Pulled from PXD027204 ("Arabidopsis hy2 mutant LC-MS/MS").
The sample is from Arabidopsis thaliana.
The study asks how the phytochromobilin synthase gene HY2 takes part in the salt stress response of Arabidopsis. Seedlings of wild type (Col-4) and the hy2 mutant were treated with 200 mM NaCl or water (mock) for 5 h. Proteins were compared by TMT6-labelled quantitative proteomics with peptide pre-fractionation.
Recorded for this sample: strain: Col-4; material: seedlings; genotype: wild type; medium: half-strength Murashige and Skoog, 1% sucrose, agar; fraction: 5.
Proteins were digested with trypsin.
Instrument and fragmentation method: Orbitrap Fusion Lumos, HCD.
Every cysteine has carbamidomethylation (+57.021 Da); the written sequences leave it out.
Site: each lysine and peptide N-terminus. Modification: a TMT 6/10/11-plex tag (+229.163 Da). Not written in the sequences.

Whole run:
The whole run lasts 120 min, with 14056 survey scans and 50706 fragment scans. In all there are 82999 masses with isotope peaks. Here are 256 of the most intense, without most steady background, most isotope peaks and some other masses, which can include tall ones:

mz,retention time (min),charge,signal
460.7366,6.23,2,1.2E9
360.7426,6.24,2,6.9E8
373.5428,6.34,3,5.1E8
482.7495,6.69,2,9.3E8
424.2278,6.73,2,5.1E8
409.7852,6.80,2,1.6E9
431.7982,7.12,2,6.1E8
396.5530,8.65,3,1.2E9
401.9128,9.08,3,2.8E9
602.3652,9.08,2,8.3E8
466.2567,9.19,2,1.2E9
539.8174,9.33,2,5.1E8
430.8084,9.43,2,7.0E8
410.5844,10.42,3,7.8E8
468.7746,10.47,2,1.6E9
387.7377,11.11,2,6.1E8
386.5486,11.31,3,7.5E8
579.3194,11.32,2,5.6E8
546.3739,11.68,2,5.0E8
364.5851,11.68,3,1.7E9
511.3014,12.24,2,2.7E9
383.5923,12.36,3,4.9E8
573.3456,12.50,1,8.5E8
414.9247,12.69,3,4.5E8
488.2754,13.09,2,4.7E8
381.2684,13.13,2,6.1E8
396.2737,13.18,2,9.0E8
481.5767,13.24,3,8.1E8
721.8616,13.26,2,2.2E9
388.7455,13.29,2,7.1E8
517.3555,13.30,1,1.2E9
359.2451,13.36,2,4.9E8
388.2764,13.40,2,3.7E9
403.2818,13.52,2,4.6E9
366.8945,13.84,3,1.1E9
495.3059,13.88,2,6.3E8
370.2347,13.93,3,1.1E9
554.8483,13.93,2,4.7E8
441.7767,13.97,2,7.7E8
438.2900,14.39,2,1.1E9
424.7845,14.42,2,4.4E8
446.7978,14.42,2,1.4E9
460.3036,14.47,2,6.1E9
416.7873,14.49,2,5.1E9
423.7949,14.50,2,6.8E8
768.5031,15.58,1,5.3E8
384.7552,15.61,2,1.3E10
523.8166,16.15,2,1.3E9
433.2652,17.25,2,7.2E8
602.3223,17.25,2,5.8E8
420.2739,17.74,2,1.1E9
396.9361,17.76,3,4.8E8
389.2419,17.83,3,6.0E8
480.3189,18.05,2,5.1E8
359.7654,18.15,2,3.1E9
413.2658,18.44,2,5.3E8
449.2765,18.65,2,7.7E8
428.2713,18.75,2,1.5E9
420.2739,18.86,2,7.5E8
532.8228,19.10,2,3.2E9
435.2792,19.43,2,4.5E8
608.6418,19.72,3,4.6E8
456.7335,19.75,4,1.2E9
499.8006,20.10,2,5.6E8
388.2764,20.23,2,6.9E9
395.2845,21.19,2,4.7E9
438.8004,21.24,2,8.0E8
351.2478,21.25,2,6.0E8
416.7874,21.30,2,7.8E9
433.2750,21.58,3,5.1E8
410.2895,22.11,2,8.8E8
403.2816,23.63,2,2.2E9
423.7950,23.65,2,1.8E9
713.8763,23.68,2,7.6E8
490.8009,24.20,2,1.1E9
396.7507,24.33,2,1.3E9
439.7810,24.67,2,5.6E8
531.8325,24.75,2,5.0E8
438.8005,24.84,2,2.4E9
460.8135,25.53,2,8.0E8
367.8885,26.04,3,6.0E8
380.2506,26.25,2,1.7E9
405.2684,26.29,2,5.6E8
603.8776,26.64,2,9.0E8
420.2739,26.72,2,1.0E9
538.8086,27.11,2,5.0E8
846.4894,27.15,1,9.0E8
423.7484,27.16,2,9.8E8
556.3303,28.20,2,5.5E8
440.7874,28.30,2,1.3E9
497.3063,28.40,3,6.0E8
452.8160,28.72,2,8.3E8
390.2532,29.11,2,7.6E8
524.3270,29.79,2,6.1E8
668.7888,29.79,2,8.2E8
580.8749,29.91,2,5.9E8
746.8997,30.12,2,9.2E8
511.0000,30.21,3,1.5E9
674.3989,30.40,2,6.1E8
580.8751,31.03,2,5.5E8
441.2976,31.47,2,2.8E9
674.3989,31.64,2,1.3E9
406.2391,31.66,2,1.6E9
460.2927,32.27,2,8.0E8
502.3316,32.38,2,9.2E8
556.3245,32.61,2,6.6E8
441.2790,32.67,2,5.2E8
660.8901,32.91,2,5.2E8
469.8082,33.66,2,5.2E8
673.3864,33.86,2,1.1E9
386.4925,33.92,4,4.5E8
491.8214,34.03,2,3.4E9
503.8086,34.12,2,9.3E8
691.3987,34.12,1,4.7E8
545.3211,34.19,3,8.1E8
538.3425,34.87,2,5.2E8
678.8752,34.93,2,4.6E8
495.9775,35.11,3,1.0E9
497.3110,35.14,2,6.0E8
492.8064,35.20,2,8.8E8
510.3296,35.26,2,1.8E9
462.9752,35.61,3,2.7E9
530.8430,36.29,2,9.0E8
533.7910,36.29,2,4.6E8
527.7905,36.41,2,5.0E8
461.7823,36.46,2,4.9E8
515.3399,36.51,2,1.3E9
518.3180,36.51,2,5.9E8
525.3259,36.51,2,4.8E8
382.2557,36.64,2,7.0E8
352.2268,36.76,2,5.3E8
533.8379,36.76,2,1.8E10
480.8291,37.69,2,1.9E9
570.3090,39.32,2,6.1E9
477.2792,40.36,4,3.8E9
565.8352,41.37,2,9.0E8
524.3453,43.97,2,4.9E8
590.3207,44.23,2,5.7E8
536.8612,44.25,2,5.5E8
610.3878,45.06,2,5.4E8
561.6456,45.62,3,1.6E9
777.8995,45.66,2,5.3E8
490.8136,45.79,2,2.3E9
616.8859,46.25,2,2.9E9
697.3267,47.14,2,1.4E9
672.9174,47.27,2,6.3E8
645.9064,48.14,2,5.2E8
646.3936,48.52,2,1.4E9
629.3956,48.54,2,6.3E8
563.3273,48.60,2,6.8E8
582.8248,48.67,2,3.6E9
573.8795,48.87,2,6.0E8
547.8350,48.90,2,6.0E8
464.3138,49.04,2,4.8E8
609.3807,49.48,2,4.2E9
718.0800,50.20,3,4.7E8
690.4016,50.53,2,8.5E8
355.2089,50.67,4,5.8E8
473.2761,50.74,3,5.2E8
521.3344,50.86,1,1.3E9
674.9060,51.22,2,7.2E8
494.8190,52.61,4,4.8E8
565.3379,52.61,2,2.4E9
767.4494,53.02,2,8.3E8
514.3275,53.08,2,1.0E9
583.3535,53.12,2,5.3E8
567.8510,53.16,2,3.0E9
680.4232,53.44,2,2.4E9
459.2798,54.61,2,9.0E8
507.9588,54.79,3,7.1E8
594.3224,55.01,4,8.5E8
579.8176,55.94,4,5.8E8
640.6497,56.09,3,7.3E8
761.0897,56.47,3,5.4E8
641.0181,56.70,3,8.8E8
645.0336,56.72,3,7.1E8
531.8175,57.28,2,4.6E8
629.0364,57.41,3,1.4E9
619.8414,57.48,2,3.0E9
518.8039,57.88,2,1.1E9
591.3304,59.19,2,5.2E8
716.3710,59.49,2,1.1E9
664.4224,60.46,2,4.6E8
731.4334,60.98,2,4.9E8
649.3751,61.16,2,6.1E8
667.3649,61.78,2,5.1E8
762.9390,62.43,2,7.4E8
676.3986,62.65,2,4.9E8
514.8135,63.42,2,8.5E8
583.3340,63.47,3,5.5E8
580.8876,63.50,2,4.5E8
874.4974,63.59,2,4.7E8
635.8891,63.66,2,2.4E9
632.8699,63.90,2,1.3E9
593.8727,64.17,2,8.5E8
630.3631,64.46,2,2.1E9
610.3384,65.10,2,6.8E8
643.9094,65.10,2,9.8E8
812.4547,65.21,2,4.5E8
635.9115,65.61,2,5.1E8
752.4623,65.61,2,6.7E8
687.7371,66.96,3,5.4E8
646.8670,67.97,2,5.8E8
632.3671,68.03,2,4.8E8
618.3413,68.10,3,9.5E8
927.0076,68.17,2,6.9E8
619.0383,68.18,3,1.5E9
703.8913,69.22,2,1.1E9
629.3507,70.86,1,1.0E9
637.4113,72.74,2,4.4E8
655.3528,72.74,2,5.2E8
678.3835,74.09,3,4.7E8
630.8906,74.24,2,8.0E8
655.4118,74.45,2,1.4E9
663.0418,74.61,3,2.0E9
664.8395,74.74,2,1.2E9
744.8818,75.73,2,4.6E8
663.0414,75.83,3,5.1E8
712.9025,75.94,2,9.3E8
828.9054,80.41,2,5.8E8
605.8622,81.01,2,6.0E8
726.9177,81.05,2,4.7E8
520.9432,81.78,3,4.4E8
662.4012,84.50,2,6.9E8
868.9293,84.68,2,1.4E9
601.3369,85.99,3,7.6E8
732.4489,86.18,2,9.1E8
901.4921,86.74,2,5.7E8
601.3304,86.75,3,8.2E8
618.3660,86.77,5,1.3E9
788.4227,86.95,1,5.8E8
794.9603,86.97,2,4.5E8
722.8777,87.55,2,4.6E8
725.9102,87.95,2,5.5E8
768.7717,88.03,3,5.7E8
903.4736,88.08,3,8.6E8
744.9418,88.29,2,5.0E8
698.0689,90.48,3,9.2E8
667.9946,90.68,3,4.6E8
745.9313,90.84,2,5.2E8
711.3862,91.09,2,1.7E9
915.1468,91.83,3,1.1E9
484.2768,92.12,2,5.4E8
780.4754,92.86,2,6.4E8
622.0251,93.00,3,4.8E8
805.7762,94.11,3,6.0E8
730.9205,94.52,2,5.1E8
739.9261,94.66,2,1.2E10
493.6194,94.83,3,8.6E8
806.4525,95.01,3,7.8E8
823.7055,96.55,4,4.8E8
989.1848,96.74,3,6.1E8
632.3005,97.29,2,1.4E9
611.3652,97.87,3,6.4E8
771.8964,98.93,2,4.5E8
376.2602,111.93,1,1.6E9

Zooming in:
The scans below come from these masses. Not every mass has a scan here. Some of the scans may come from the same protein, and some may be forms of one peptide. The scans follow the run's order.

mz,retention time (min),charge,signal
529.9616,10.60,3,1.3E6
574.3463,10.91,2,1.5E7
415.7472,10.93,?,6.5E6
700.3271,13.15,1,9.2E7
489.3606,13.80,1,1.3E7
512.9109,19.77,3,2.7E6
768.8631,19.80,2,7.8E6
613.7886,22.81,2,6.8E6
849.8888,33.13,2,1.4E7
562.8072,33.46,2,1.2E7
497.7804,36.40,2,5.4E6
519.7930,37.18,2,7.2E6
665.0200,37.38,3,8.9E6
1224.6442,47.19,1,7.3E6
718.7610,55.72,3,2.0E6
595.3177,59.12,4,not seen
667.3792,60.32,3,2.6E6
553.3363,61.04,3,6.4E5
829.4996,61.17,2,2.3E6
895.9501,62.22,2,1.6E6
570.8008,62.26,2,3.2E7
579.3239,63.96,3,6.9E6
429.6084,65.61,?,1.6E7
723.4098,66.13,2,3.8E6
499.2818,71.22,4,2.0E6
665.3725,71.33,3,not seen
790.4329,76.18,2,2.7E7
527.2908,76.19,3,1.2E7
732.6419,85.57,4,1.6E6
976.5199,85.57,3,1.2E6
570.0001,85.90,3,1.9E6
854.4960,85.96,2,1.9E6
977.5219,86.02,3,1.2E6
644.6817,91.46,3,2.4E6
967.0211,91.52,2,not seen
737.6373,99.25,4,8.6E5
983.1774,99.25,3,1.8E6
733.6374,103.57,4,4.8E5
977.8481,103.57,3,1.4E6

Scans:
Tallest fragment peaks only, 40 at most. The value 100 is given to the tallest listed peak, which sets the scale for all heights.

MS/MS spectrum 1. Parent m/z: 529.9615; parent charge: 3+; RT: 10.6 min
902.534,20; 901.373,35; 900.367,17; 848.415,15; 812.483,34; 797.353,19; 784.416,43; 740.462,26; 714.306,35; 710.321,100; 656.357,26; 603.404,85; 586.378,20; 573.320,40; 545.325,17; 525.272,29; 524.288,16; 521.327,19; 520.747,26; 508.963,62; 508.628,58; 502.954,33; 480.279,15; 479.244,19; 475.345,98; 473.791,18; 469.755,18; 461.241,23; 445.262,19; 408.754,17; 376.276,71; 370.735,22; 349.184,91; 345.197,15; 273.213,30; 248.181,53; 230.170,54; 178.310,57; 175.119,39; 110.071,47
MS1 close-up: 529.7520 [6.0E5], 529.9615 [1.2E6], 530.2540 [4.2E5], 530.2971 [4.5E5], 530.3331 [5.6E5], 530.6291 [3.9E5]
Candidate: TNQM[+15.9949]QHQVK 99%
Protein: WD-40 repeat-containing protein MSI2 (MSI2, O22468) (or a close relative)
Fragment matches: 110.071 H immonium, 230.170 intact tag, 370.735 y4²⁺, 376.276 y1, 445.262 b2, 475.345 y2, 508.628 parent-CH4SO³⁺, 508.963 parent-CH4SO³⁺+i, 524.288 parent-NH3³⁺, 545.325 a3, 573.320 b3, 586.378 y3-NH3, 603.404 y3, 656.357 b4-CH4SO, 740.462 y4, 784.416 b5-CH4SO, 848.415 b5
Likely also present: DSYDSSR (2+, m/z 529.75): 175.119 y1, 349.184 y3, 710.321 b4, 714.306 y6, 797.353 b5

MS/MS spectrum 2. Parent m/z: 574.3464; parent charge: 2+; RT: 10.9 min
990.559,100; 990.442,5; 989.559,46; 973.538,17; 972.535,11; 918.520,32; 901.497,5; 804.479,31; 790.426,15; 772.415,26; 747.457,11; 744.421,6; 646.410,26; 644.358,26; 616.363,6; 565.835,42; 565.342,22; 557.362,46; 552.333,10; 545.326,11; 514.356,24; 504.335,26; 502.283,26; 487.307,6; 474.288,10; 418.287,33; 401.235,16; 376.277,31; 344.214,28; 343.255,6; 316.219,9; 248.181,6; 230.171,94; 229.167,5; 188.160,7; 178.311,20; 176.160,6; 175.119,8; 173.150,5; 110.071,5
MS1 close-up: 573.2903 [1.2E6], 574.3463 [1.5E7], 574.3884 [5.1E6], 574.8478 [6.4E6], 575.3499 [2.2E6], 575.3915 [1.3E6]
Candidate: NGTAAQK 70%
Protein: Isovaleryl-CoA dehydrogenase, mitochondrial (IVD, Q9SWG0), if the peptide is right
Fragment matches: 230.171 intact tag, 316.219 a1, 344.214 b1, 376.277 y1, 401.235 b2, 474.288 a3, 487.307 y2-NH3, 502.283 b3, 504.335 y2, 557.362 y3-H2O, 565.342 parent-H2O²⁺, 565.835 parent-NH3²⁺, 616.363 a5, 644.358 b5, 646.410 y4, 744.421 a6, 747.457 y5, 772.415 b6, 804.479 y6

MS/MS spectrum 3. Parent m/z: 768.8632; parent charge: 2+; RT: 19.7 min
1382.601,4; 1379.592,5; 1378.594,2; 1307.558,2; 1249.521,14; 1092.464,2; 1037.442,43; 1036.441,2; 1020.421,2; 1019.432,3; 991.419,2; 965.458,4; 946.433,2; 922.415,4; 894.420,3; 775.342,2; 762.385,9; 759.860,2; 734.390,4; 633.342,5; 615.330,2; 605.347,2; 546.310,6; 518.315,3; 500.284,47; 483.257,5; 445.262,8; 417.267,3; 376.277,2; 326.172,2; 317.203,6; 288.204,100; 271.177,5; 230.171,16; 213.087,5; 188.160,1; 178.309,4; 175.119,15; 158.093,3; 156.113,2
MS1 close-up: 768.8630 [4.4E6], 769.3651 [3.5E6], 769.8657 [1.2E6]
Candidate: SQTSECDPDLR 99%
Protein: WD-40 repeat-containing protein MSI2 (MSI2, O22468)
Fragment matches: 158.093 y1-NH3, 175.119 y1, 213.087 DP internal, 230.171 intact tag, 271.177 y2-NH3, 288.204 y2, 317.203 b1, 326.172 PDL internal, 417.267 a2, 445.262 b2, 483.257 y4-NH3, 500.284 y4, 518.315 a3, 546.310 b3, 605.347 a4, 615.330 b4-H2O, 633.342 b4, 734.390 a5, 759.860 parent-H2O²⁺, 762.385 b5, 775.342 y6, 894.420 a6, 922.415 b6, 991.419 y8, 1019.432 b7-H2O, 1020.421 b7-NH3, 1037.442 b7, 1092.464 y9, 1249.521 b9

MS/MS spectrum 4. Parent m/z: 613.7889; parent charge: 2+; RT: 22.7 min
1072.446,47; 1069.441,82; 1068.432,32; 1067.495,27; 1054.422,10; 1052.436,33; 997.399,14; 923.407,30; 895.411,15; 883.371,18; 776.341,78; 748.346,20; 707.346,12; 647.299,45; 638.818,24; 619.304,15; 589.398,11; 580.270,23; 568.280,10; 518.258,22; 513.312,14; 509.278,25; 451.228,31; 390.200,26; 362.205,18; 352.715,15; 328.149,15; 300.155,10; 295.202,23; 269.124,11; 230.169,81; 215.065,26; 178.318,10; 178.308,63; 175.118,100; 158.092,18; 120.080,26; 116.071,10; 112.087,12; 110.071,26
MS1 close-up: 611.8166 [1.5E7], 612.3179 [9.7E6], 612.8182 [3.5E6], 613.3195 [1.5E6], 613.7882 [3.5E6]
Candidate: CQEEFER 99%
Protein: Eukaryotic translation initiation factor 4G (EIF4G, Q76E23)
Fragment matches: 112.087 R-NH3 immonium, 120.080 F immonium, 158.092 y1-NH3, 175.118 y1, 230.169 intact tag, 362.205 a1, 390.200 b1, 451.228 y3, 518.258 b2, 580.270 y4, 619.304 a3, 647.299 b3, 748.346 a4, 776.341 b4, 895.411 a5, 923.407 b5

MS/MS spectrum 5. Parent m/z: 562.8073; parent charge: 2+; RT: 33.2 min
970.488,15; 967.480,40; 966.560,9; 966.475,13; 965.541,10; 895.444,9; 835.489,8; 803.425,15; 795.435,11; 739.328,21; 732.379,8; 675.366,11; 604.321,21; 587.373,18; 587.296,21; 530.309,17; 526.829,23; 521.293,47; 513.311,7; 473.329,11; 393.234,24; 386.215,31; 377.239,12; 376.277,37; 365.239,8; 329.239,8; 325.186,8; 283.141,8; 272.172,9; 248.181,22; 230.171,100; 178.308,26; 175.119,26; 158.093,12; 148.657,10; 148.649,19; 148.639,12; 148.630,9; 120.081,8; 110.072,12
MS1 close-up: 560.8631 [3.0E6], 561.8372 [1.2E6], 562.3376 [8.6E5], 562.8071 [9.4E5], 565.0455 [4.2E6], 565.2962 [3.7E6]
Candidate: YQPGQFR 98%
Protein: NADH--cytochrome b5 reductase 1 (CBR1, Q9ZNT1)
Fragment matches: 120.081 F immonium, 158.093 y1-NH3, 175.119 y1, 230.171 intact tag, 283.141 QPG internal, 365.239 a1, 393.234 b1, 521.293 b2, 587.296 y5-NH3, 604.321 y5, 675.366 b4, 732.379 y6, 803.425 b5

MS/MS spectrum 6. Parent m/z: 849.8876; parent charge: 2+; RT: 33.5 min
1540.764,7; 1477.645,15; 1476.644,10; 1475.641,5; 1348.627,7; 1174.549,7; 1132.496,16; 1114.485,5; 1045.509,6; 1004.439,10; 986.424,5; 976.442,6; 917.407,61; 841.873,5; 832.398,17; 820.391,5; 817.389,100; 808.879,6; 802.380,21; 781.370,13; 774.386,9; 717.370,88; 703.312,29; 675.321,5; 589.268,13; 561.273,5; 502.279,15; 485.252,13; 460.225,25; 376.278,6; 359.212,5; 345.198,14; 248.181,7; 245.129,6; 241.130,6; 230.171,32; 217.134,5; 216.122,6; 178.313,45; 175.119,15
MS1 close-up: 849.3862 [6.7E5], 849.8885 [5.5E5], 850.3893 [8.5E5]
Candidate: not identified

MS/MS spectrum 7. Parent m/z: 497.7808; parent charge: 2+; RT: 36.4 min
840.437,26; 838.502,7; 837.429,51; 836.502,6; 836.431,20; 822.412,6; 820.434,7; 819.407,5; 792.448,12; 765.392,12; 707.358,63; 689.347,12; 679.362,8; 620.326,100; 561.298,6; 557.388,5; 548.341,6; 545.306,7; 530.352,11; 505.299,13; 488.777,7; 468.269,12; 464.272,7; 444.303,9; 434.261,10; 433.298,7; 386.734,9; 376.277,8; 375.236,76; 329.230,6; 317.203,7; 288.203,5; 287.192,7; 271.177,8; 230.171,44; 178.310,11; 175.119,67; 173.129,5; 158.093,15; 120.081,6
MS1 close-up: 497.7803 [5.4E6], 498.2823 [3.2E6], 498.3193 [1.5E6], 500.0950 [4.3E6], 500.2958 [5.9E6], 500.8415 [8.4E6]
Candidate: GFADSIR 99%
Protein: Protein S-acyltransferase 24 (PAT24, Q52T38)
Fragment matches: 120.081 F immonium, 158.093 y1-NH3, 175.119 y1, 230.171 intact tag, 271.177 y2-NH3, 287.192 b1, 288.203 y2, 375.236 y3, 434.261 b2, 488.777 parent-H2O²⁺, 505.299 b3, 561.298 y5, 620.326 b4, 679.362 a5, 689.347 b5-H2O, 707.358 b5

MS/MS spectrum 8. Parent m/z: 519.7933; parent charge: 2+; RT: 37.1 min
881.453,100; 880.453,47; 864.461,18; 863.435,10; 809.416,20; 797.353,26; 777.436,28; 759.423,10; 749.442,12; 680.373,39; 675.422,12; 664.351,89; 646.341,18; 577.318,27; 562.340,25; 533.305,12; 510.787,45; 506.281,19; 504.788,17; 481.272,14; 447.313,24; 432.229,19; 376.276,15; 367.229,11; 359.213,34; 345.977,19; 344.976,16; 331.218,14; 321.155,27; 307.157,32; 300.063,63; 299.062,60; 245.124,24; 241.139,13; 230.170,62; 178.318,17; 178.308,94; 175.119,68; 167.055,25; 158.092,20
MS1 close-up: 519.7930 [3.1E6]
Candidate: EFASLSR 99%
Protein: Eukaryotic translation initiation factor 4G (EIF4G, Q76E23)
Fragment matches: 158.092 y1-NH3, 175.119 y1, 230.170 intact tag, 245.124 y2-NH3, 331.218 a1, 359.213 b1, 506.281 b2, 510.787 parent-H2O²⁺, 533.305 y5, 577.318 b3, 646.341 b4-H2O, 664.351 b4, 680.373 y6, 749.442 a5, 759.423 b5-H2O, 777.436 b5, 864.461 b6

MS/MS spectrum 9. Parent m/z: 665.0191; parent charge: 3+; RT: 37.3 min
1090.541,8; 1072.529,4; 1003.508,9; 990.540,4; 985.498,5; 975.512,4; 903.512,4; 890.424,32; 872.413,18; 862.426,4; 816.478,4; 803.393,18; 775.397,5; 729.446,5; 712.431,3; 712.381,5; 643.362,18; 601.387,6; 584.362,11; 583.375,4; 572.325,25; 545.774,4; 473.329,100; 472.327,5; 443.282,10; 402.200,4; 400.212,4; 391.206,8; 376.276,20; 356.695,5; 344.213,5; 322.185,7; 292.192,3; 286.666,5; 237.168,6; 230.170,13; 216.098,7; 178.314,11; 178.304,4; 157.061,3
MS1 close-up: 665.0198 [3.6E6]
Candidate: NVEACSLSSSQQPK 99%
Protein: Eukaryotic translation initiation factor 4G (EIF4G, Q76E23)
Fragment matches: 216.098 SQ internal, 230.170 intact tag, 237.168 y2²⁺, 344.213 b1, 376.276 y1, 443.282 b2, 473.329 y2, 572.325 b3, 583.375 y3-H2O, 584.362 y3-NH3, 601.387 y3, 643.362 b4, 729.446 y4, 775.397 a5, 803.393 b5, 816.478 y5, 862.426 a6, 872.413 b6-H2O, 890.424 b6, 903.512 y6, 975.512 a7, 985.498 b7-H2O, 990.540 y7, 1003.508 b7, 1072.529 b8-H2O, 1090.541 b8

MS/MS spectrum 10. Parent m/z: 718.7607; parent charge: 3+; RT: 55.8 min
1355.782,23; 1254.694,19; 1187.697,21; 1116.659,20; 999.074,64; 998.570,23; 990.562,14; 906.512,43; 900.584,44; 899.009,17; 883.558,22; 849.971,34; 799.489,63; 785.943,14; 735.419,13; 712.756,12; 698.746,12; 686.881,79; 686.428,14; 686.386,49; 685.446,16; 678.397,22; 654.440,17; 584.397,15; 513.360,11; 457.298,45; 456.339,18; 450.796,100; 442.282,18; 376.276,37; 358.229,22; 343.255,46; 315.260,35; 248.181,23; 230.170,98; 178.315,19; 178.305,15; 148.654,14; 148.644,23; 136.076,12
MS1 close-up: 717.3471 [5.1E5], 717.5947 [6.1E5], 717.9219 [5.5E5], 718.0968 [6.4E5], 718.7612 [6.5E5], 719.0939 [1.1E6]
Candidate: no confident match

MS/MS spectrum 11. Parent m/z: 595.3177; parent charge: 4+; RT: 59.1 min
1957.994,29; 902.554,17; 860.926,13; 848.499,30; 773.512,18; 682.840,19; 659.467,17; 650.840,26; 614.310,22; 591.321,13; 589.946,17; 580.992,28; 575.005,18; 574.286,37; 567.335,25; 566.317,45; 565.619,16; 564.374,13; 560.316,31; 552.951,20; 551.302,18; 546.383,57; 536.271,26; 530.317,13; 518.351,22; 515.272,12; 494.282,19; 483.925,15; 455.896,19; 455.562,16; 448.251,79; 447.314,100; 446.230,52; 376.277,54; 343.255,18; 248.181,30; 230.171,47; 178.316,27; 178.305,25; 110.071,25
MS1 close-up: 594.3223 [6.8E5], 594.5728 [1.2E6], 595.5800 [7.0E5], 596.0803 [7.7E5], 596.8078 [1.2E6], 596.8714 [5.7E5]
Candidate: no confident match

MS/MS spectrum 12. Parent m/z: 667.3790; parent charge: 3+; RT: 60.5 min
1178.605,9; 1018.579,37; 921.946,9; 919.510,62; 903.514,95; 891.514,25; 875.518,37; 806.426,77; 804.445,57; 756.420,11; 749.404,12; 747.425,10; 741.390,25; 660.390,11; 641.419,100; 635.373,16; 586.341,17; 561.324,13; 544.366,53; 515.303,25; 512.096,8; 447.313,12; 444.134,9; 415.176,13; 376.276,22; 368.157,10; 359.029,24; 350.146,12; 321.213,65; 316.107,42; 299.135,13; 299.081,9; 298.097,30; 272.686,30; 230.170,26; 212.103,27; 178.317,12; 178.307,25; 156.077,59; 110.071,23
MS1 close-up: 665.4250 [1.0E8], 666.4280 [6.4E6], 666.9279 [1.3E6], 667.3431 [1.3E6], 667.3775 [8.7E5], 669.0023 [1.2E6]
Candidate: PSFVSGVPNSSAPPAK 99%
Protein: Eukaryotic translation initiation factor 4G (EIF4G, Q76E23)
Fragment matches: 212.103 PN internal, 230.170 intact tag, 272.686 y3²⁺, 299.135 PNS internal, 321.213 y4²⁺, 376.276 y1, 447.313 y2, 544.366 y3, 561.324 b3, 641.419 y4, 660.390 b4, 747.425 b5, 804.445 b6, 875.518 a7, 903.514 b7

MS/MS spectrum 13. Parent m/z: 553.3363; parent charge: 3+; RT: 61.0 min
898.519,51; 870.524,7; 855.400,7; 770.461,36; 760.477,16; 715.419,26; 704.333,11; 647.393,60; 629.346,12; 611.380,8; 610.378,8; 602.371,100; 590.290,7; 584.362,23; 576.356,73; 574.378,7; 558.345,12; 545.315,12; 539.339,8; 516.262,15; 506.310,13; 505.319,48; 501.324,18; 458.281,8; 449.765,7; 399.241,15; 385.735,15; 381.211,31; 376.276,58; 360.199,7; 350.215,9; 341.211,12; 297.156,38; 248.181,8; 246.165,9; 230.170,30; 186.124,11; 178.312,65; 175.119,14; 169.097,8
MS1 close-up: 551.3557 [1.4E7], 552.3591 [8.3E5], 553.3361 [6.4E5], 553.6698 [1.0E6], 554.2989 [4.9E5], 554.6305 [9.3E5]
Candidate: TGLTPAQLAAEK 99%
Protein: Protein S-acyltransferase 24 (PAT24, Q52T38)
Fragment matches: 169.097 PA internal, 230.170 intact tag, 297.156 PAQ internal, 376.276 y1, 501.324 b3, 505.319 y2, 558.345 y3-H2O, 574.378 a4, 576.356 y3, 584.362 b4-H2O, 602.371 b4, 647.393 y4, 760.477 y5, 770.461 b6, 870.524 y6-H2O, 898.519 b7

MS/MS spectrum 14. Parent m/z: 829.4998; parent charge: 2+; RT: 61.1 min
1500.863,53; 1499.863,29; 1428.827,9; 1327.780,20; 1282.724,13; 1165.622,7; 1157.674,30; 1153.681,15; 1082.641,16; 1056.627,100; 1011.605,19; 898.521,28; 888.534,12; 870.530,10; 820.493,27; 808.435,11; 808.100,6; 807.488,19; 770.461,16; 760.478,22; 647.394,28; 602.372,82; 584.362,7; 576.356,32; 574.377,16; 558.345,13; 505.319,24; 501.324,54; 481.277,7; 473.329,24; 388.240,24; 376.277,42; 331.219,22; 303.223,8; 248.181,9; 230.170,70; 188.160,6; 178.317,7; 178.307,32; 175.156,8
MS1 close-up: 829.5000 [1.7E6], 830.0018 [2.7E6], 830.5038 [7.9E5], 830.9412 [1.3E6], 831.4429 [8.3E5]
Same neutral mass as scan 13, at another charge and at about the same time. Recurring here: that scan's b4, b6, b7, y1, y2, y3, y4 and y5.
Candidate: TGLTPAQLAAEK 99%
Protein: Protein S-acyltransferase 24 (PAT24, Q52T38)
Fragment matches: 230.170 intact tag, 303.223 a1, 331.219 b1, 376.277 y1, 388.240 b2, 473.329 a3, 481.277 PAQLA internal, 501.324 b3, 505.319 y2, 558.345 y3-H2O, 574.377 a4, 576.356 y3, 584.362 b4-H2O, 602.372 b4, 647.394 y4, 760.478 y5, 770.461 b6, 820.493 parent-H2O²⁺, 870.530 y6-H2O, 888.534 y6, 898.521 b7, 1011.605 b8, 1056.627 y8, 1082.641 b9, 1153.681 b10, 1157.674 y9, 1282.724 b11, 1327.780 y11

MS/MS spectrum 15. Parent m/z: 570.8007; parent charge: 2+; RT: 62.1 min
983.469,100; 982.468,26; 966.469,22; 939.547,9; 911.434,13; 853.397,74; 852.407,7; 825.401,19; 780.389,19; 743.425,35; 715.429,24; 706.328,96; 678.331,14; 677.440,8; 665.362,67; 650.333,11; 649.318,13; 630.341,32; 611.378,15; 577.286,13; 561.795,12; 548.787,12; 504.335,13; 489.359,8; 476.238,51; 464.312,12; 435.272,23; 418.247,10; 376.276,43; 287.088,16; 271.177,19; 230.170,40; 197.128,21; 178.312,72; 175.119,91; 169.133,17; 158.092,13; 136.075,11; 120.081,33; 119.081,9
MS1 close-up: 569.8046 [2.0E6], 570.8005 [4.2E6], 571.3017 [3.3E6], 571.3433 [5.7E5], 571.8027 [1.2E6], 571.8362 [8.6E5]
Candidate: MDTEFLR 99%
Protein: NADH--cytochrome b5 reductase 1 (CBR1, Q9ZNT1)
Fragment matches: 120.081 F immonium, 158.092 y1-NH3, 175.119 y1, 230.170 intact tag, 271.177 y2-NH3, 418.247 y3-NH3, 435.272 y3, 476.238 b2, 561.795 parent-H2O²⁺, 577.286 b3, 665.362 y5, 678.331 a4, 706.328 b4, 780.389 y6, 825.401 a5, 853.397 b5

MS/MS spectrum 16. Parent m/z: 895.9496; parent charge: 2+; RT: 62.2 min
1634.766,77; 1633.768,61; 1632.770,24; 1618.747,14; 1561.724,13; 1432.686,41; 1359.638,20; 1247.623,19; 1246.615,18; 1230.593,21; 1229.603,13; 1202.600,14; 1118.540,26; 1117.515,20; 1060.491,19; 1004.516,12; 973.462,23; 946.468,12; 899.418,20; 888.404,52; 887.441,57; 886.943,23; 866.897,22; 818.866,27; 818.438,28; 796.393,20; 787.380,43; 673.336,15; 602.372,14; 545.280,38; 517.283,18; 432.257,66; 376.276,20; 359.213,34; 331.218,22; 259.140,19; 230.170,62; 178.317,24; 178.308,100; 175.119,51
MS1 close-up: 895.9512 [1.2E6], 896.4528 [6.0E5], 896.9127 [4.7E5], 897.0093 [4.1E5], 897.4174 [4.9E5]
Candidate: EGEQNWSGLEGVTR 99%
Protein: Probable protein phosphatase 2C 1 (PPC6-6, Q9LR65)
Fragment matches: 175.119 y1, 230.170 intact tag, 259.140 y2-NH3, 331.218 a1, 359.213 b1, 432.257 y4, 517.283 a3, 545.280 b3, 673.336 b4, 787.380 b5, 818.438 y8, 886.943 parent-H2O²⁺, 887.441 parent-NH3²⁺, 973.462 b6, 1004.516 y9, 1060.491 b7, 1117.515 b8, 1202.600 a9, 1229.603 y11-NH3, 1230.593 b9, 1246.615 y11, 1247.623 y11+i, 1359.638 b10, 1432.686 y13

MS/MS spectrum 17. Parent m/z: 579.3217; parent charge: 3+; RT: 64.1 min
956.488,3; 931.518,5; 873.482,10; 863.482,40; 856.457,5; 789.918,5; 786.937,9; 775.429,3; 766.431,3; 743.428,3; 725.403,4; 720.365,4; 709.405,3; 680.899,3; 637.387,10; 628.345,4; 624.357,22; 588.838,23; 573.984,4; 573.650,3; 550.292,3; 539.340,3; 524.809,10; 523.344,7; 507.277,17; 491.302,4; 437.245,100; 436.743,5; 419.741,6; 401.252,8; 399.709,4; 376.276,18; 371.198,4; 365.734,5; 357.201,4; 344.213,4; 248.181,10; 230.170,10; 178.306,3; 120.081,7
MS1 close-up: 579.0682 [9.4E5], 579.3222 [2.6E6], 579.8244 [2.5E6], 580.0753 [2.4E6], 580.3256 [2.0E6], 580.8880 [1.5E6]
Candidate: RVCLDPENFK 90%
Protein: NADH--cytochrome b5 reductase 1 (CBR1, Q9ZNT1)
Fragment matches: 120.081 F immonium, 230.170 intact tag, 376.276 y1, 437.245 b5²⁺, 523.344 y2, 550.292 b7²⁺, 573.650 parent-NH3³⁺, 573.984 parent-NH3³⁺+i, 628.345 b3-NH3, 637.387 y3, 766.431 y4, 856.457 b5-NH3, 863.482 y5, 873.482 b5

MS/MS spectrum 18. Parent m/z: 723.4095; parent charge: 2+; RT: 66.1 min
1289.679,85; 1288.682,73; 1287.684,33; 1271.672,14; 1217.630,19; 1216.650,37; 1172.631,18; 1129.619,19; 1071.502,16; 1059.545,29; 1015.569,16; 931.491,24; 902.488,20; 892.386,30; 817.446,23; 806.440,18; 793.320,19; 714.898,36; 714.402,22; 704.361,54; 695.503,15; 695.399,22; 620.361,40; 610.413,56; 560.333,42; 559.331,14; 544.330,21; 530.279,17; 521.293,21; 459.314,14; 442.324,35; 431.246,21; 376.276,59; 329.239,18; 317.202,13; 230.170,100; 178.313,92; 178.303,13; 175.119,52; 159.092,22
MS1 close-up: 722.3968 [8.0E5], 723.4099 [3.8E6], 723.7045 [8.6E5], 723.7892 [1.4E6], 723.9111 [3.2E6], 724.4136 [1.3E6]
Candidate: SNLCINQLVR 99%
Protein: Isovaleryl-CoA dehydrogenase, mitochondrial (IVD, Q9SWG0)
Fragment matches: 175.119 y1, 230.170 intact tag, 317.202 b1, 431.246 b2, 544.330 b3, 704.361 b4, 714.402 parent-H2O²⁺, 714.898 parent-NH3²⁺, 817.446 b5, 902.488 y7, 931.491 b6, 1015.569 y8, 1059.545 b7, 1129.619 y9, 1172.631 b8

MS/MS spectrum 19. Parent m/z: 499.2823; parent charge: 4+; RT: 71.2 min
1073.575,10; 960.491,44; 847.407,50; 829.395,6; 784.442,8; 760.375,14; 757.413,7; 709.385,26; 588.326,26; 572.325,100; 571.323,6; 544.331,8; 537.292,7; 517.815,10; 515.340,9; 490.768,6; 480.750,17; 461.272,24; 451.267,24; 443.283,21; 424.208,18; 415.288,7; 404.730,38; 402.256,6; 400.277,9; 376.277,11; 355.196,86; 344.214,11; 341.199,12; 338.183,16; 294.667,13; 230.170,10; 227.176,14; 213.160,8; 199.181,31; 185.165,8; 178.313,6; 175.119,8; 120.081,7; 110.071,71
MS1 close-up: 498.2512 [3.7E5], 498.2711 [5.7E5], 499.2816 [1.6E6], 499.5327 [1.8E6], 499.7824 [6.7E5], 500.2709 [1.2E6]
Candidate: NVEHVLILSGDHLYR 99%
Protein: Glucose-1-phosphate adenylyltransferase large subunit 2, chloroplastic (APL2, P55230)
Fragment matches: 110.071 H immonium, 175.119 y1, 185.165 VL-CO internal, 199.181 LI-CO internal, 213.160 VL internal, 227.176 LI internal, 230.170 intact tag, 294.667 y4²⁺, 338.183 y2, 344.214 b1, 355.196 b4²⁺, 404.730 b5²⁺, 415.288 a2, 424.208 y7²⁺, 443.283 b2, 451.267 y3, 461.272 b6²⁺, 480.750 y8²⁺, 517.815 b7²⁺, 537.292 y9²⁺, 544.331 a3, 572.325 b3, 588.326 y4, 709.385 b4, 760.375 y6, 829.395 y7-H2O, 847.407 y7, 960.491 y8, 1073.575 y9

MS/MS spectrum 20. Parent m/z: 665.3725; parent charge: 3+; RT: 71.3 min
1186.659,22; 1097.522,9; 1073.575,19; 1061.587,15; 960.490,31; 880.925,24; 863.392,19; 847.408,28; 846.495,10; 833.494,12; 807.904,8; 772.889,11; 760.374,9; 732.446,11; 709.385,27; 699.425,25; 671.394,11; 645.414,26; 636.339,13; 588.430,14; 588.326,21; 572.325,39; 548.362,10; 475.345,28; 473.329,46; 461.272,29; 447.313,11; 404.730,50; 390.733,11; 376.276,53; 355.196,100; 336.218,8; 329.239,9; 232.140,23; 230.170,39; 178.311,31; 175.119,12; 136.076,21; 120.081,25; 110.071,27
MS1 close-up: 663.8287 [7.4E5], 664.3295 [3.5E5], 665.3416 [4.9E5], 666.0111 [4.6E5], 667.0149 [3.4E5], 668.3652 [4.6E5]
Same neutral mass as scan 19, in a different charge state and at about the same time. Recurring here: that scan's b5²⁺, b6²⁺, y1, y4, y6, y7, y8 and y9.
Candidate: NVEHVLILSGDHLYR 98%
Protein: Glucose-1-phosphate adenylyltransferase large subunit 2, chloroplastic (APL2, P55230)
Fragment matches: 110.071 H immonium, 136.076 Y immonium, 175.119 y1, 230.170 intact tag, 355.196 b4²⁺, 404.730 b5²⁺, 461.272 b6²⁺, 572.325 b3, 588.326 y4, 709.385 b4, 760.374 y6, 847.408 y7, 960.490 y8, 1073.575 y9, 1186.659 y10

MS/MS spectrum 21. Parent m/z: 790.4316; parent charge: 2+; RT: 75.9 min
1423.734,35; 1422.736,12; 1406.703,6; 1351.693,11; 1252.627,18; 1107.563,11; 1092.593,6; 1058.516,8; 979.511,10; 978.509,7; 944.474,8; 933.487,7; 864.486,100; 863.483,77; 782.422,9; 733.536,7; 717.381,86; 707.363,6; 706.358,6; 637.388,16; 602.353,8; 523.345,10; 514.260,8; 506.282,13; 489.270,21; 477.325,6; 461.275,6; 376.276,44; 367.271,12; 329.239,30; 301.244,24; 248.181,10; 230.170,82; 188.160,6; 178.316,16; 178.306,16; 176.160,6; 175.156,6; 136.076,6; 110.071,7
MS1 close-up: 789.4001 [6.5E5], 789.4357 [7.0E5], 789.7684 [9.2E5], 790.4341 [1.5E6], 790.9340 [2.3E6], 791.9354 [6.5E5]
Against scan 17, the neutral mass is about 156.09 Da lighter. Recurring here: scan 17's y1, y2, y3 and y5. Moved by the same mass: that scan's b5 to 717.381 (b4 here).
Candidate: VCLDPENFK 99%
Protein: NADH--cytochrome b5 reductase 1 (CBR1, Q9ZNT1)
Fragment matches: 230.170 intact tag, 301.244 a1, 329.239 b1, 376.276 y1, 461.275 a2, 489.270 b2, 523.345 y2, 602.353 b3, 637.388 y3, 717.381 b4, 863.483 y5, 978.509 y6

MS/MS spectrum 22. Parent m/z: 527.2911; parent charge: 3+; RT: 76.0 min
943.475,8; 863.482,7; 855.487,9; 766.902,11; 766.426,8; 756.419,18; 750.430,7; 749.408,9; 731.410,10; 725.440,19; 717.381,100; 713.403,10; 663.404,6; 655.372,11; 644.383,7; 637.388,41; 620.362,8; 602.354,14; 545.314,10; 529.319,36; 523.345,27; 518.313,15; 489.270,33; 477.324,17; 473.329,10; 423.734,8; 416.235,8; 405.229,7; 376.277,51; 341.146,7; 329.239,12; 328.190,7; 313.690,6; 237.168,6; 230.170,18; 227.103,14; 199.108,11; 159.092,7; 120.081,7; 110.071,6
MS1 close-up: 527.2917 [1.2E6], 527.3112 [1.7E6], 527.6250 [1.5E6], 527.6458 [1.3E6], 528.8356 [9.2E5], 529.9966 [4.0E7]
Same neutral mass as scan 21, at another charge and at about the same time. Shared peaks include scan 21's b1, b2, b3, b4, y1, y2, y3 and y5.
Candidate: VCLDPENFK 99%
Protein: NADH--cytochrome b5 reductase 1 (CBR1, Q9ZNT1)
Fragment matches: 120.081 F immonium, 199.108 PE-CO internal, 227.103 PE internal, 230.170 intact tag, 329.239 b1, 341.146 PEN internal, 376.277 y1, 423.734 y5-NH3²⁺, 489.270 b2, 523.345 y2, 602.354 b3, 620.362 y3-NH3, 637.388 y3, 717.381 b4, 749.408 y4-NH3, 766.426 y4, 863.482 y5, 943.475 b6
Likely also present: DALPVVTHIVMR (3+, m/z 527.31): 405.229 y3, 416.235 b2, 518.313 y4, 529.319 b3, 655.372 y5, 725.440 b5, 756.419 y6, 855.487 y7

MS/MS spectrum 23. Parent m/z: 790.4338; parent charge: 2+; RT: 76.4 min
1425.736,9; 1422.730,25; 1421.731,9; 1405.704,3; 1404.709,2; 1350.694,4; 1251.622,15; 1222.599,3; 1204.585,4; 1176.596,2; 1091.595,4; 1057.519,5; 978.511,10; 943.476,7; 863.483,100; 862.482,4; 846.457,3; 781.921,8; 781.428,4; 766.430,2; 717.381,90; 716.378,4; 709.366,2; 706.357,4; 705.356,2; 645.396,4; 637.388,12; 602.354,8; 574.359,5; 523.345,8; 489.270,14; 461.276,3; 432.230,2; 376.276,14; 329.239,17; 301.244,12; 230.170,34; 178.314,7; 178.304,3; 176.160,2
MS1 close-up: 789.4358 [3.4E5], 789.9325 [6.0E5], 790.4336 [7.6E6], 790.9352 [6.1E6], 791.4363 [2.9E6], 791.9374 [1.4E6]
The same neutral mass as scan 22, in a different charge state and at about the same time. Shared peaks include that scan's b3, b4, b6, y1, y2, y3, y4 and y5.
Candidate: VCLDPENFK 99%
Protein: NADH--cytochrome b5 reductase 1 (CBR1, Q9ZNT1)
Fragment matches: 230.170 intact tag, 301.244 a1, 329.239 b1, 376.276 y1, 461.276 a2, 489.270 b2, 523.345 y2, 574.359 a3, 602.354 b3, 637.388 y3, 717.381 b4, 766.430 y4, 781.428 parent-H2O²⁺, 781.921 parent-NH3²⁺, 846.457 y5-NH3, 863.483 y5, 943.476 b6, 978.511 y6, 1057.519 b7, 1091.595 y7, 1176.596 a8, 1204.585 b8, 1251.622 y8

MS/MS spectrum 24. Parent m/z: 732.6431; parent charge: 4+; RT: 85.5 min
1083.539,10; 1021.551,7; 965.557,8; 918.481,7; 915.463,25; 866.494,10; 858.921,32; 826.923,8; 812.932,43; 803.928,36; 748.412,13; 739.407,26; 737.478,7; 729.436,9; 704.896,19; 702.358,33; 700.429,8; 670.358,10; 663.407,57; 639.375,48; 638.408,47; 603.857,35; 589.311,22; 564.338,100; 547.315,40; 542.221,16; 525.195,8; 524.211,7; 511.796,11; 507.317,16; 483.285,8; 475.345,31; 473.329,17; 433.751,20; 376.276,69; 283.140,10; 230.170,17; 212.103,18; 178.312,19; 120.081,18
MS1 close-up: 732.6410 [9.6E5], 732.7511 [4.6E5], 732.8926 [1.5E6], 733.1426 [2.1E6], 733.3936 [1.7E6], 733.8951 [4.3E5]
Candidate: LISGEHVGALAMSEPNAGSDVVGMK 99%
Protein: Isovaleryl-CoA dehydrogenase, mitochondrial (IVD, Q9SWG0)
Fragment matches: 212.103 PN internal, 230.170 intact tag, 283.140 PNA internal, 376.276 y1, 433.751 b6²⁺, 483.285 b7²⁺, 507.317 y2, 511.796 b8²⁺, 542.221 PNAGSD internal, 547.315 b9²⁺, 564.338 y3, 603.857 b10²⁺, 639.375 b11²⁺, 663.407 y4, 704.896 b12²⁺, 729.436 b5, 739.407 b13-H2O²⁺, 748.412 b13²⁺, 803.928 b14-H2O²⁺, 812.932 b14²⁺, 866.494 b6, 918.481 b16²⁺, 965.557 b7, 1021.551 y8, 1083.539 b20²⁺

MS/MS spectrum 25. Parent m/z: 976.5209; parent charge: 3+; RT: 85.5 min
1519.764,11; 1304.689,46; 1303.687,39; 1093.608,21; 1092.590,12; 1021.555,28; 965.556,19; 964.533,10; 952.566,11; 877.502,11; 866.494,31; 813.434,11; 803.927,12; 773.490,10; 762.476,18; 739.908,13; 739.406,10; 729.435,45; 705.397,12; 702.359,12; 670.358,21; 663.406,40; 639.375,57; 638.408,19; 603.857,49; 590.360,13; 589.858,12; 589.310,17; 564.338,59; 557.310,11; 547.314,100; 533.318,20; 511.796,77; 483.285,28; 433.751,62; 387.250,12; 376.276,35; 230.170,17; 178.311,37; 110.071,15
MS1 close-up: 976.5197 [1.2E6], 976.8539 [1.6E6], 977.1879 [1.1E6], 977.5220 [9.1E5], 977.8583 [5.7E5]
The same neutral mass as scan 24, at another charge and at about the same time. The peaks in common include that scan's b8²⁺, b9²⁺, b10²⁺, b11²⁺, y1, y3, y4 and y8.
Candidate: LISGEHVGALAMSEPNAGSDVVGMK 99%
Protein: Isovaleryl-CoA dehydrogenase, mitochondrial (IVD, Q9SWG0)
Fragment matches: 110.071 H immonium, 230.170 intact tag, 376.276 y1, 433.751 b6²⁺, 483.285 b7²⁺, 511.796 b8²⁺, 547.314 b9²⁺, 564.338 y3, 603.857 b10²⁺, 639.375 b11²⁺, 663.406 y4, 729.435 b5, 739.406 b13-H2O²⁺, 739.908 b13-H2O²⁺+i, 762.476 y5, 803.927 b14-H2O²⁺, 866.494 b6, 877.502 y6, 964.533 y7, 965.556 b7, 1021.555 y8, 1092.590 y9, 1303.687 y11, 1304.689 y11+i, 1519.764 y13

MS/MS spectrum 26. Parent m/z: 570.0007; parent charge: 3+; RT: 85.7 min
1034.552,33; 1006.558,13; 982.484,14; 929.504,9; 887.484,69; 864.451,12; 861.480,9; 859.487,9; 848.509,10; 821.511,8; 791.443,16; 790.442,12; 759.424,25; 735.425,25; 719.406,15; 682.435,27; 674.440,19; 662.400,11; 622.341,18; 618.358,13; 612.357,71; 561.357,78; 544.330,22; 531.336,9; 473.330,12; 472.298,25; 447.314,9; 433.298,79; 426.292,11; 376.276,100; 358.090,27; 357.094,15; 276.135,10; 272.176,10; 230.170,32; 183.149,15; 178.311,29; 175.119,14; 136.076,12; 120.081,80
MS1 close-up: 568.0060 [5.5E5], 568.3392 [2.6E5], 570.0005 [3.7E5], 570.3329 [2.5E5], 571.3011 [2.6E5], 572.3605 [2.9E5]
Candidate: PVGEFQFIQGK 99%
Protein: Isovaleryl-CoA dehydrogenase, mitochondrial (IVD, Q9SWG0)
Fragment matches: 120.081 F immonium, 230.170 intact tag, 276.135 FQ internal, 376.276 y1, 426.292 b2, 433.298 y2, 544.330 y3-NH3, 561.357 y3, 612.357 b4, 674.440 y4, 759.424 b5, 821.511 y5, 859.487 a6, 887.484 b6, 1006.558 a7, 1034.552 b7

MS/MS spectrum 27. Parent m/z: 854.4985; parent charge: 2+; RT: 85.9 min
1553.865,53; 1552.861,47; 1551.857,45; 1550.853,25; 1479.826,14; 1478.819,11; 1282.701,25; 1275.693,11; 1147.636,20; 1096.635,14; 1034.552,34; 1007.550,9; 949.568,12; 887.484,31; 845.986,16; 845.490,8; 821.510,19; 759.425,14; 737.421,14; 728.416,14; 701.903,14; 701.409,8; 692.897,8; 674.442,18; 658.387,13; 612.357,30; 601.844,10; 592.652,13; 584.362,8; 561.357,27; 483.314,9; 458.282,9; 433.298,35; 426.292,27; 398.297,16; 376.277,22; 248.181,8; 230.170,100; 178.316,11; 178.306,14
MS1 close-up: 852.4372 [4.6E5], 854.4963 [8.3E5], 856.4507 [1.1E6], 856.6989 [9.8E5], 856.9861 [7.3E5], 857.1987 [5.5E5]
Same neutral mass as scan 26, in a different charge state and at about the same time. Shared peaks include scan 26's b5, b6, b7, y1, y2, y3, y4 and y5.
Candidate: PVGEFQFIQGK 99%
Protein: Isovaleryl-CoA dehydrogenase, mitochondrial (IVD, Q9SWG0)
Fragment matches: 230.170 intact tag, 376.277 y1, 398.297 a2, 426.292 b2, 433.298 y2, 483.314 b3, 561.357 y3, 584.362 a4, 612.357 b4, 674.442 y4, 759.425 b5, 821.510 y5, 845.490 parent-H2O²⁺, 845.986 parent-NH3²⁺, 887.484 b6, 949.568 y6, 1034.552 b7, 1096.635 y7, 1147.636 b8, 1275.693 b9, 1282.701 y9

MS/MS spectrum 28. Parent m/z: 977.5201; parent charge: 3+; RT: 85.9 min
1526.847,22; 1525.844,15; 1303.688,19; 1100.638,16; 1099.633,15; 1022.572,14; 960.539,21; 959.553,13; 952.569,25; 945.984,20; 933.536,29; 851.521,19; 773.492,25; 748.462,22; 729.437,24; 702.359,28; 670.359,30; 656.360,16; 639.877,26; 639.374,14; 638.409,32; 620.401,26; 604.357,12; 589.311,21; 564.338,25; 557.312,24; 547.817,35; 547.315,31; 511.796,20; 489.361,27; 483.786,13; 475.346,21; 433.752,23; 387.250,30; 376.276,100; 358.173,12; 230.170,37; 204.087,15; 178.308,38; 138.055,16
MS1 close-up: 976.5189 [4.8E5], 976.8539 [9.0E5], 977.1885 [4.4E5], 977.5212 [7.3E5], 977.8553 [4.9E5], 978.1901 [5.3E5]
Candidate: LISGEHVGALAMSEPNAGSDVVGMK isolated at M+3 90%
Protein: Isovaleryl-CoA dehydrogenase, mitochondrial (IVD, Q9SWG0)
Fragment matches: 230.170 intact tag, 376.276 y1, 433.752 b6²⁺, 511.796 b8²⁺, 547.315 b9²⁺, 547.817 b9²⁺+i, 564.338 y3, 639.374 b11²⁺, 639.877 b11²⁺+i, 729.437 b5, 1303.688 y11

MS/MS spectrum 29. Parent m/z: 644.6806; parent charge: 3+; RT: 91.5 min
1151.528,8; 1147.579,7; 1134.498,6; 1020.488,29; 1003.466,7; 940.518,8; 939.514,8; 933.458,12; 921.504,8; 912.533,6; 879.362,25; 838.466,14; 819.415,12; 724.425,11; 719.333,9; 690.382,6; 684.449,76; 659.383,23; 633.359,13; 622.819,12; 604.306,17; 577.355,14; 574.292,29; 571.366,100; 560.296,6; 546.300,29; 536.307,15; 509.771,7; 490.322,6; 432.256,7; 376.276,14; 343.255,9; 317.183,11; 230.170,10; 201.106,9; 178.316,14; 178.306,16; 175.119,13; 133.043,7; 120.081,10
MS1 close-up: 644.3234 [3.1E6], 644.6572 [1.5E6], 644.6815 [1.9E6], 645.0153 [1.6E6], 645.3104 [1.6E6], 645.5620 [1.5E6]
Candidate: LIDIPMSNCINSGIR 99%
Protein: Glucose-1-phosphate adenylyltransferase large subunit 2, chloroplastic (APL2, P55230)
Fragment matches: 133.043 C(cam) immonium, 175.119 y1, 230.170 intact tag, 343.255 b1, 432.256 y4, 546.300 y5, 571.366 b3, 659.383 y6, 684.449 b4, 819.415 y7, 933.458 y8, 1003.466 y9-NH3, 1020.488 y9, 1134.498 y10-NH3, 1151.528 y10

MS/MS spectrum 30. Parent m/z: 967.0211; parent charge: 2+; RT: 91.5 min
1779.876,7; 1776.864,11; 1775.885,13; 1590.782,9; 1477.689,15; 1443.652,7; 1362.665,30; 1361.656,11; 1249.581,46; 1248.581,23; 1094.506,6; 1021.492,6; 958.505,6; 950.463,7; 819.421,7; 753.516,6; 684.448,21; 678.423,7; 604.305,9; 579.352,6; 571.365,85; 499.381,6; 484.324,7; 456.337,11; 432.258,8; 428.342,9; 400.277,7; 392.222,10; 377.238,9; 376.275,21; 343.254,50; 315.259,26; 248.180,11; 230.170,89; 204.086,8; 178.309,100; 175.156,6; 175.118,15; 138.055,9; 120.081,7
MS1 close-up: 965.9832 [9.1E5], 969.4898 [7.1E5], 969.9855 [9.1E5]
Candidate: LLDIFCEILDPEAR 55%; LIDIPMSNCINSGIR isolated at M+1 20%
The fragments do not clearly separate these candidates.
Fragment matches under the best match: 120.081 F immonium, 175.118 y1, 230.170 intact tag, 315.259 a1, 343.254 b1, 428.342 a2, 456.337 b2, 571.365 b3, 684.448 b4, 958.505 parent-NH3²⁺, 1249.581 y10, 1362.665 y11, 1477.689 y12, 1590.782 y13

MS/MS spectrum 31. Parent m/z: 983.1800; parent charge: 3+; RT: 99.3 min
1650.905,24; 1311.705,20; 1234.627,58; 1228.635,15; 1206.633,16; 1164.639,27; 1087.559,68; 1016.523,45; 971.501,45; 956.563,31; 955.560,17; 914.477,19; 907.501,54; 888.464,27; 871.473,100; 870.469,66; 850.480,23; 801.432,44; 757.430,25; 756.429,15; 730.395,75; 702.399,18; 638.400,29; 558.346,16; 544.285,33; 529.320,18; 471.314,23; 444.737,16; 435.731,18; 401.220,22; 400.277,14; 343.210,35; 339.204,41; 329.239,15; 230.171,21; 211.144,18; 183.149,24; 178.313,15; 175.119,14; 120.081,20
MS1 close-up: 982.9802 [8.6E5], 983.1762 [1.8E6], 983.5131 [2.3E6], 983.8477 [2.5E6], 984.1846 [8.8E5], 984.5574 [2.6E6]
Candidate: VAASGDASQAFPLQFGSLGPDLM[+15.9949]VPAR 99%
Protein: Eukaryotic translation initiation factor 4G (EIF4G, Q76E23)
Fragment matches: 120.081 F immonium, 175.119 y1, 183.149 PL-CO internal, 211.144 PL internal, 230.171 intact tag, 329.239 b1, 339.204 PLQ internal, 343.210 y3, 400.277 b2, 471.314 b3, 558.346 b4, 638.400 y6-CH4SO, 702.399 y6, 730.395 b6, 801.432 b7, 850.480 y8-CH4SO, 888.464 b8, 907.501 y9-CH4SO, 914.477 y8, 971.501 y9, 1016.523 b9, 1087.559 b10, 1164.639 y12-CH4SO, 1206.633 a11, 1228.635 y12, 1234.627 b11, 1311.705 y13-CH4SO

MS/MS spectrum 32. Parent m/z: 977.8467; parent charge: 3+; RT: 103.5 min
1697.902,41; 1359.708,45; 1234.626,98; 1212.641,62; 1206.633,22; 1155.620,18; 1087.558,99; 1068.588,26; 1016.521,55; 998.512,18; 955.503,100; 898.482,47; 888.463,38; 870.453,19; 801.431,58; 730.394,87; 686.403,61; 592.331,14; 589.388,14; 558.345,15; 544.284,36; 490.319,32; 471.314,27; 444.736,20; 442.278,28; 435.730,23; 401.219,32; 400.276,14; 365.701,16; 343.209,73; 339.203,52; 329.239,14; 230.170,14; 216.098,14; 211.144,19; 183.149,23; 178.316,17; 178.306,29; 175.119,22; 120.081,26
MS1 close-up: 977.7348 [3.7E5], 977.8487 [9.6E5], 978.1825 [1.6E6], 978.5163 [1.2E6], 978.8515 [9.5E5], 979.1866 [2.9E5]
Relative to scan 31, this peptide measures about 16.00 Da lighter. Shared peaks include scan 31's b6, b7, b8, b9, b10, b11, y1 and y3. Shifted by that mass: that scan's y6 to 686.403, y8 to 898.482, y9 to 955.503, y12 to 1212.641.
Candidate: VAASGDASQAFPLQFGSLGPDLMVPAR 99%
Protein: Eukaryotic translation initiation factor 4G (EIF4G, Q76E23)
Fragment matches: 120.081 F immonium, 175.119 y1, 183.149 PL-CO internal, 211.144 PL internal, 216.098 SQ internal, 230.170 intact tag, 329.239 b1, 339.203 PLQ internal, 343.209 y3, 400.276 b2, 401.219 y7²⁺, 442.278 y4, 471.314 b3, 558.345 b4, 686.403 y6, 730.394 b6, 801.431 b7, 870.453 b8-H2O, 888.463 b8, 898.482 y8, 955.503 y9, 998.512 b9-H2O, 1016.521 b9, 1068.588 y10, 1087.558 b10, 1155.620 y11, 1206.633 a11, 1212.641 y12, 1234.626 b11, 1359.708 y13, 1697.902 y16

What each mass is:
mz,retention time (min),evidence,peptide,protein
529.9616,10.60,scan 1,TNQM[+15.9949]QHQVK,MSI2 (or a close relative)
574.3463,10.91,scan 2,NGTAAQK (uncertain),"IVD, if the peptide is right"
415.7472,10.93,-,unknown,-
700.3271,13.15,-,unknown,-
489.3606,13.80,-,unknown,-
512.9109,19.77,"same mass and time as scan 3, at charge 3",SQTSECDPDLR,MSI2
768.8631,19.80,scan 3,SQTSECDPDLR,MSI2
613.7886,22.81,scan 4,CQEEFER,EIF4G
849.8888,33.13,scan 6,unknown,-
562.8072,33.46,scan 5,YQPGQFR,CBR1
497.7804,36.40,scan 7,GFADSIR,PAT24
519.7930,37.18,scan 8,EFASLSR,EIF4G
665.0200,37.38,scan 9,NVEACSLSSSQQPK,EIF4G
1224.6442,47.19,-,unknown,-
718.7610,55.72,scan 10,unknown,-
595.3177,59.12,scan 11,unknown,-
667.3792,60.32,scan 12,PSFVSGVPNSSAPPAK,EIF4G
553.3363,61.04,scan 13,TGLTPAQLAAEK,PAT24
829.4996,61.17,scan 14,TGLTPAQLAAEK,PAT24
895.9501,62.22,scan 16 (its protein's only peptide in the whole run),EGEQNWSGLEGVTR,PPC6-6 (rests on one peptide)
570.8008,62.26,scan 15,MDTEFLR,CBR1
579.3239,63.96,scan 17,RVCLDPENFK,CBR1
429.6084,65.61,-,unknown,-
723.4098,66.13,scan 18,SNLCINQLVR,IVD
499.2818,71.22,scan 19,NVEHVLILSGDHLYR,APL2
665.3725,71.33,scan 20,NVEHVLILSGDHLYR,APL2
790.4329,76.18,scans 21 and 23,VCLDPENFK,CBR1
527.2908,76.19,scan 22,VCLDPENFK,CBR1
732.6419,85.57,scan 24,LISGEHVGALAMSEPNAGSDVVGMK,IVD
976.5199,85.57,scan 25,LISGEHVGALAMSEPNAGSDVVGMK,IVD
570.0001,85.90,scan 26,PVGEFQFIQGK,IVD
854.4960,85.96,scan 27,PVGEFQFIQGK,IVD
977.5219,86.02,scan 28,LISGEHVGALAMSEPNAGSDVVGMK isolated at M+3,IVD
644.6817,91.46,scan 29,LIDIPMSNCINSGIR,APL2
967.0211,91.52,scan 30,LLDIFCEILDPEAR (uncertain),-
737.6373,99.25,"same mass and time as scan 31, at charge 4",VAASGDASQAFPLQFGSLGPDLM[+15.9949]VPAR,EIF4G
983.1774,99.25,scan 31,VAASGDASQAFPLQFGSLGPDLM[+15.9949]VPAR,EIF4G
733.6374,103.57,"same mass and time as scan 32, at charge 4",VAASGDASQAFPLQFGSLGPDLMVPAR,EIF4G
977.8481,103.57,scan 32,VAASGDASQAFPLQFGSLGPDLMVPAR,EIF4G

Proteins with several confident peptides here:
- Scans 1 and 3: 2 peptides of WD-40 repeat-containing protein MSI2 (MSI2, O22468). These scans cover residues 153-163 and 249-257 of its 415 residues. 1 of the peptides could also come from a close relative.
- Scans 4, 8, 9, 12, 31 and 32: 5 peptides of Eukaryotic translation initiation factor 4G (EIF4G, Q76E23). These scans cover residues 151-177, 549-578, 1181-1187 and 1499-1505 of its 1727 residues.
- Scans 5, 15, 17, 21, 22 and 23: 4 peptides of NADH--cytochrome b5 reductase 1 (CBR1, Q9ZNT1). These scans cover residues 1-7, 39-48 and 148-154 of its 281 residues.
- Scans 7, 13 and 14: 2 peptides of Protein S-acyltransferase 24 (PAT24, Q52T38). These scans cover residues 176-182 and 232-243 of its 620 residues.
- Scans 18, 24, 25, 26, 27 and 28: 3 peptides of Isovaleryl-CoA dehydrogenase, mitochondrial (IVD, Q9SWG0). These scans cover residues 119-128, 142-166 and 302-312 of its 409 residues. Scan 2 may belong here too.
- Scans 19, 20 and 29: 2 peptides of Glucose-1-phosphate adenylyltransferase large subunit 2, chloroplastic (APL2, P55230). These scans cover residues 118-132 and 204-218 of its 518 residues.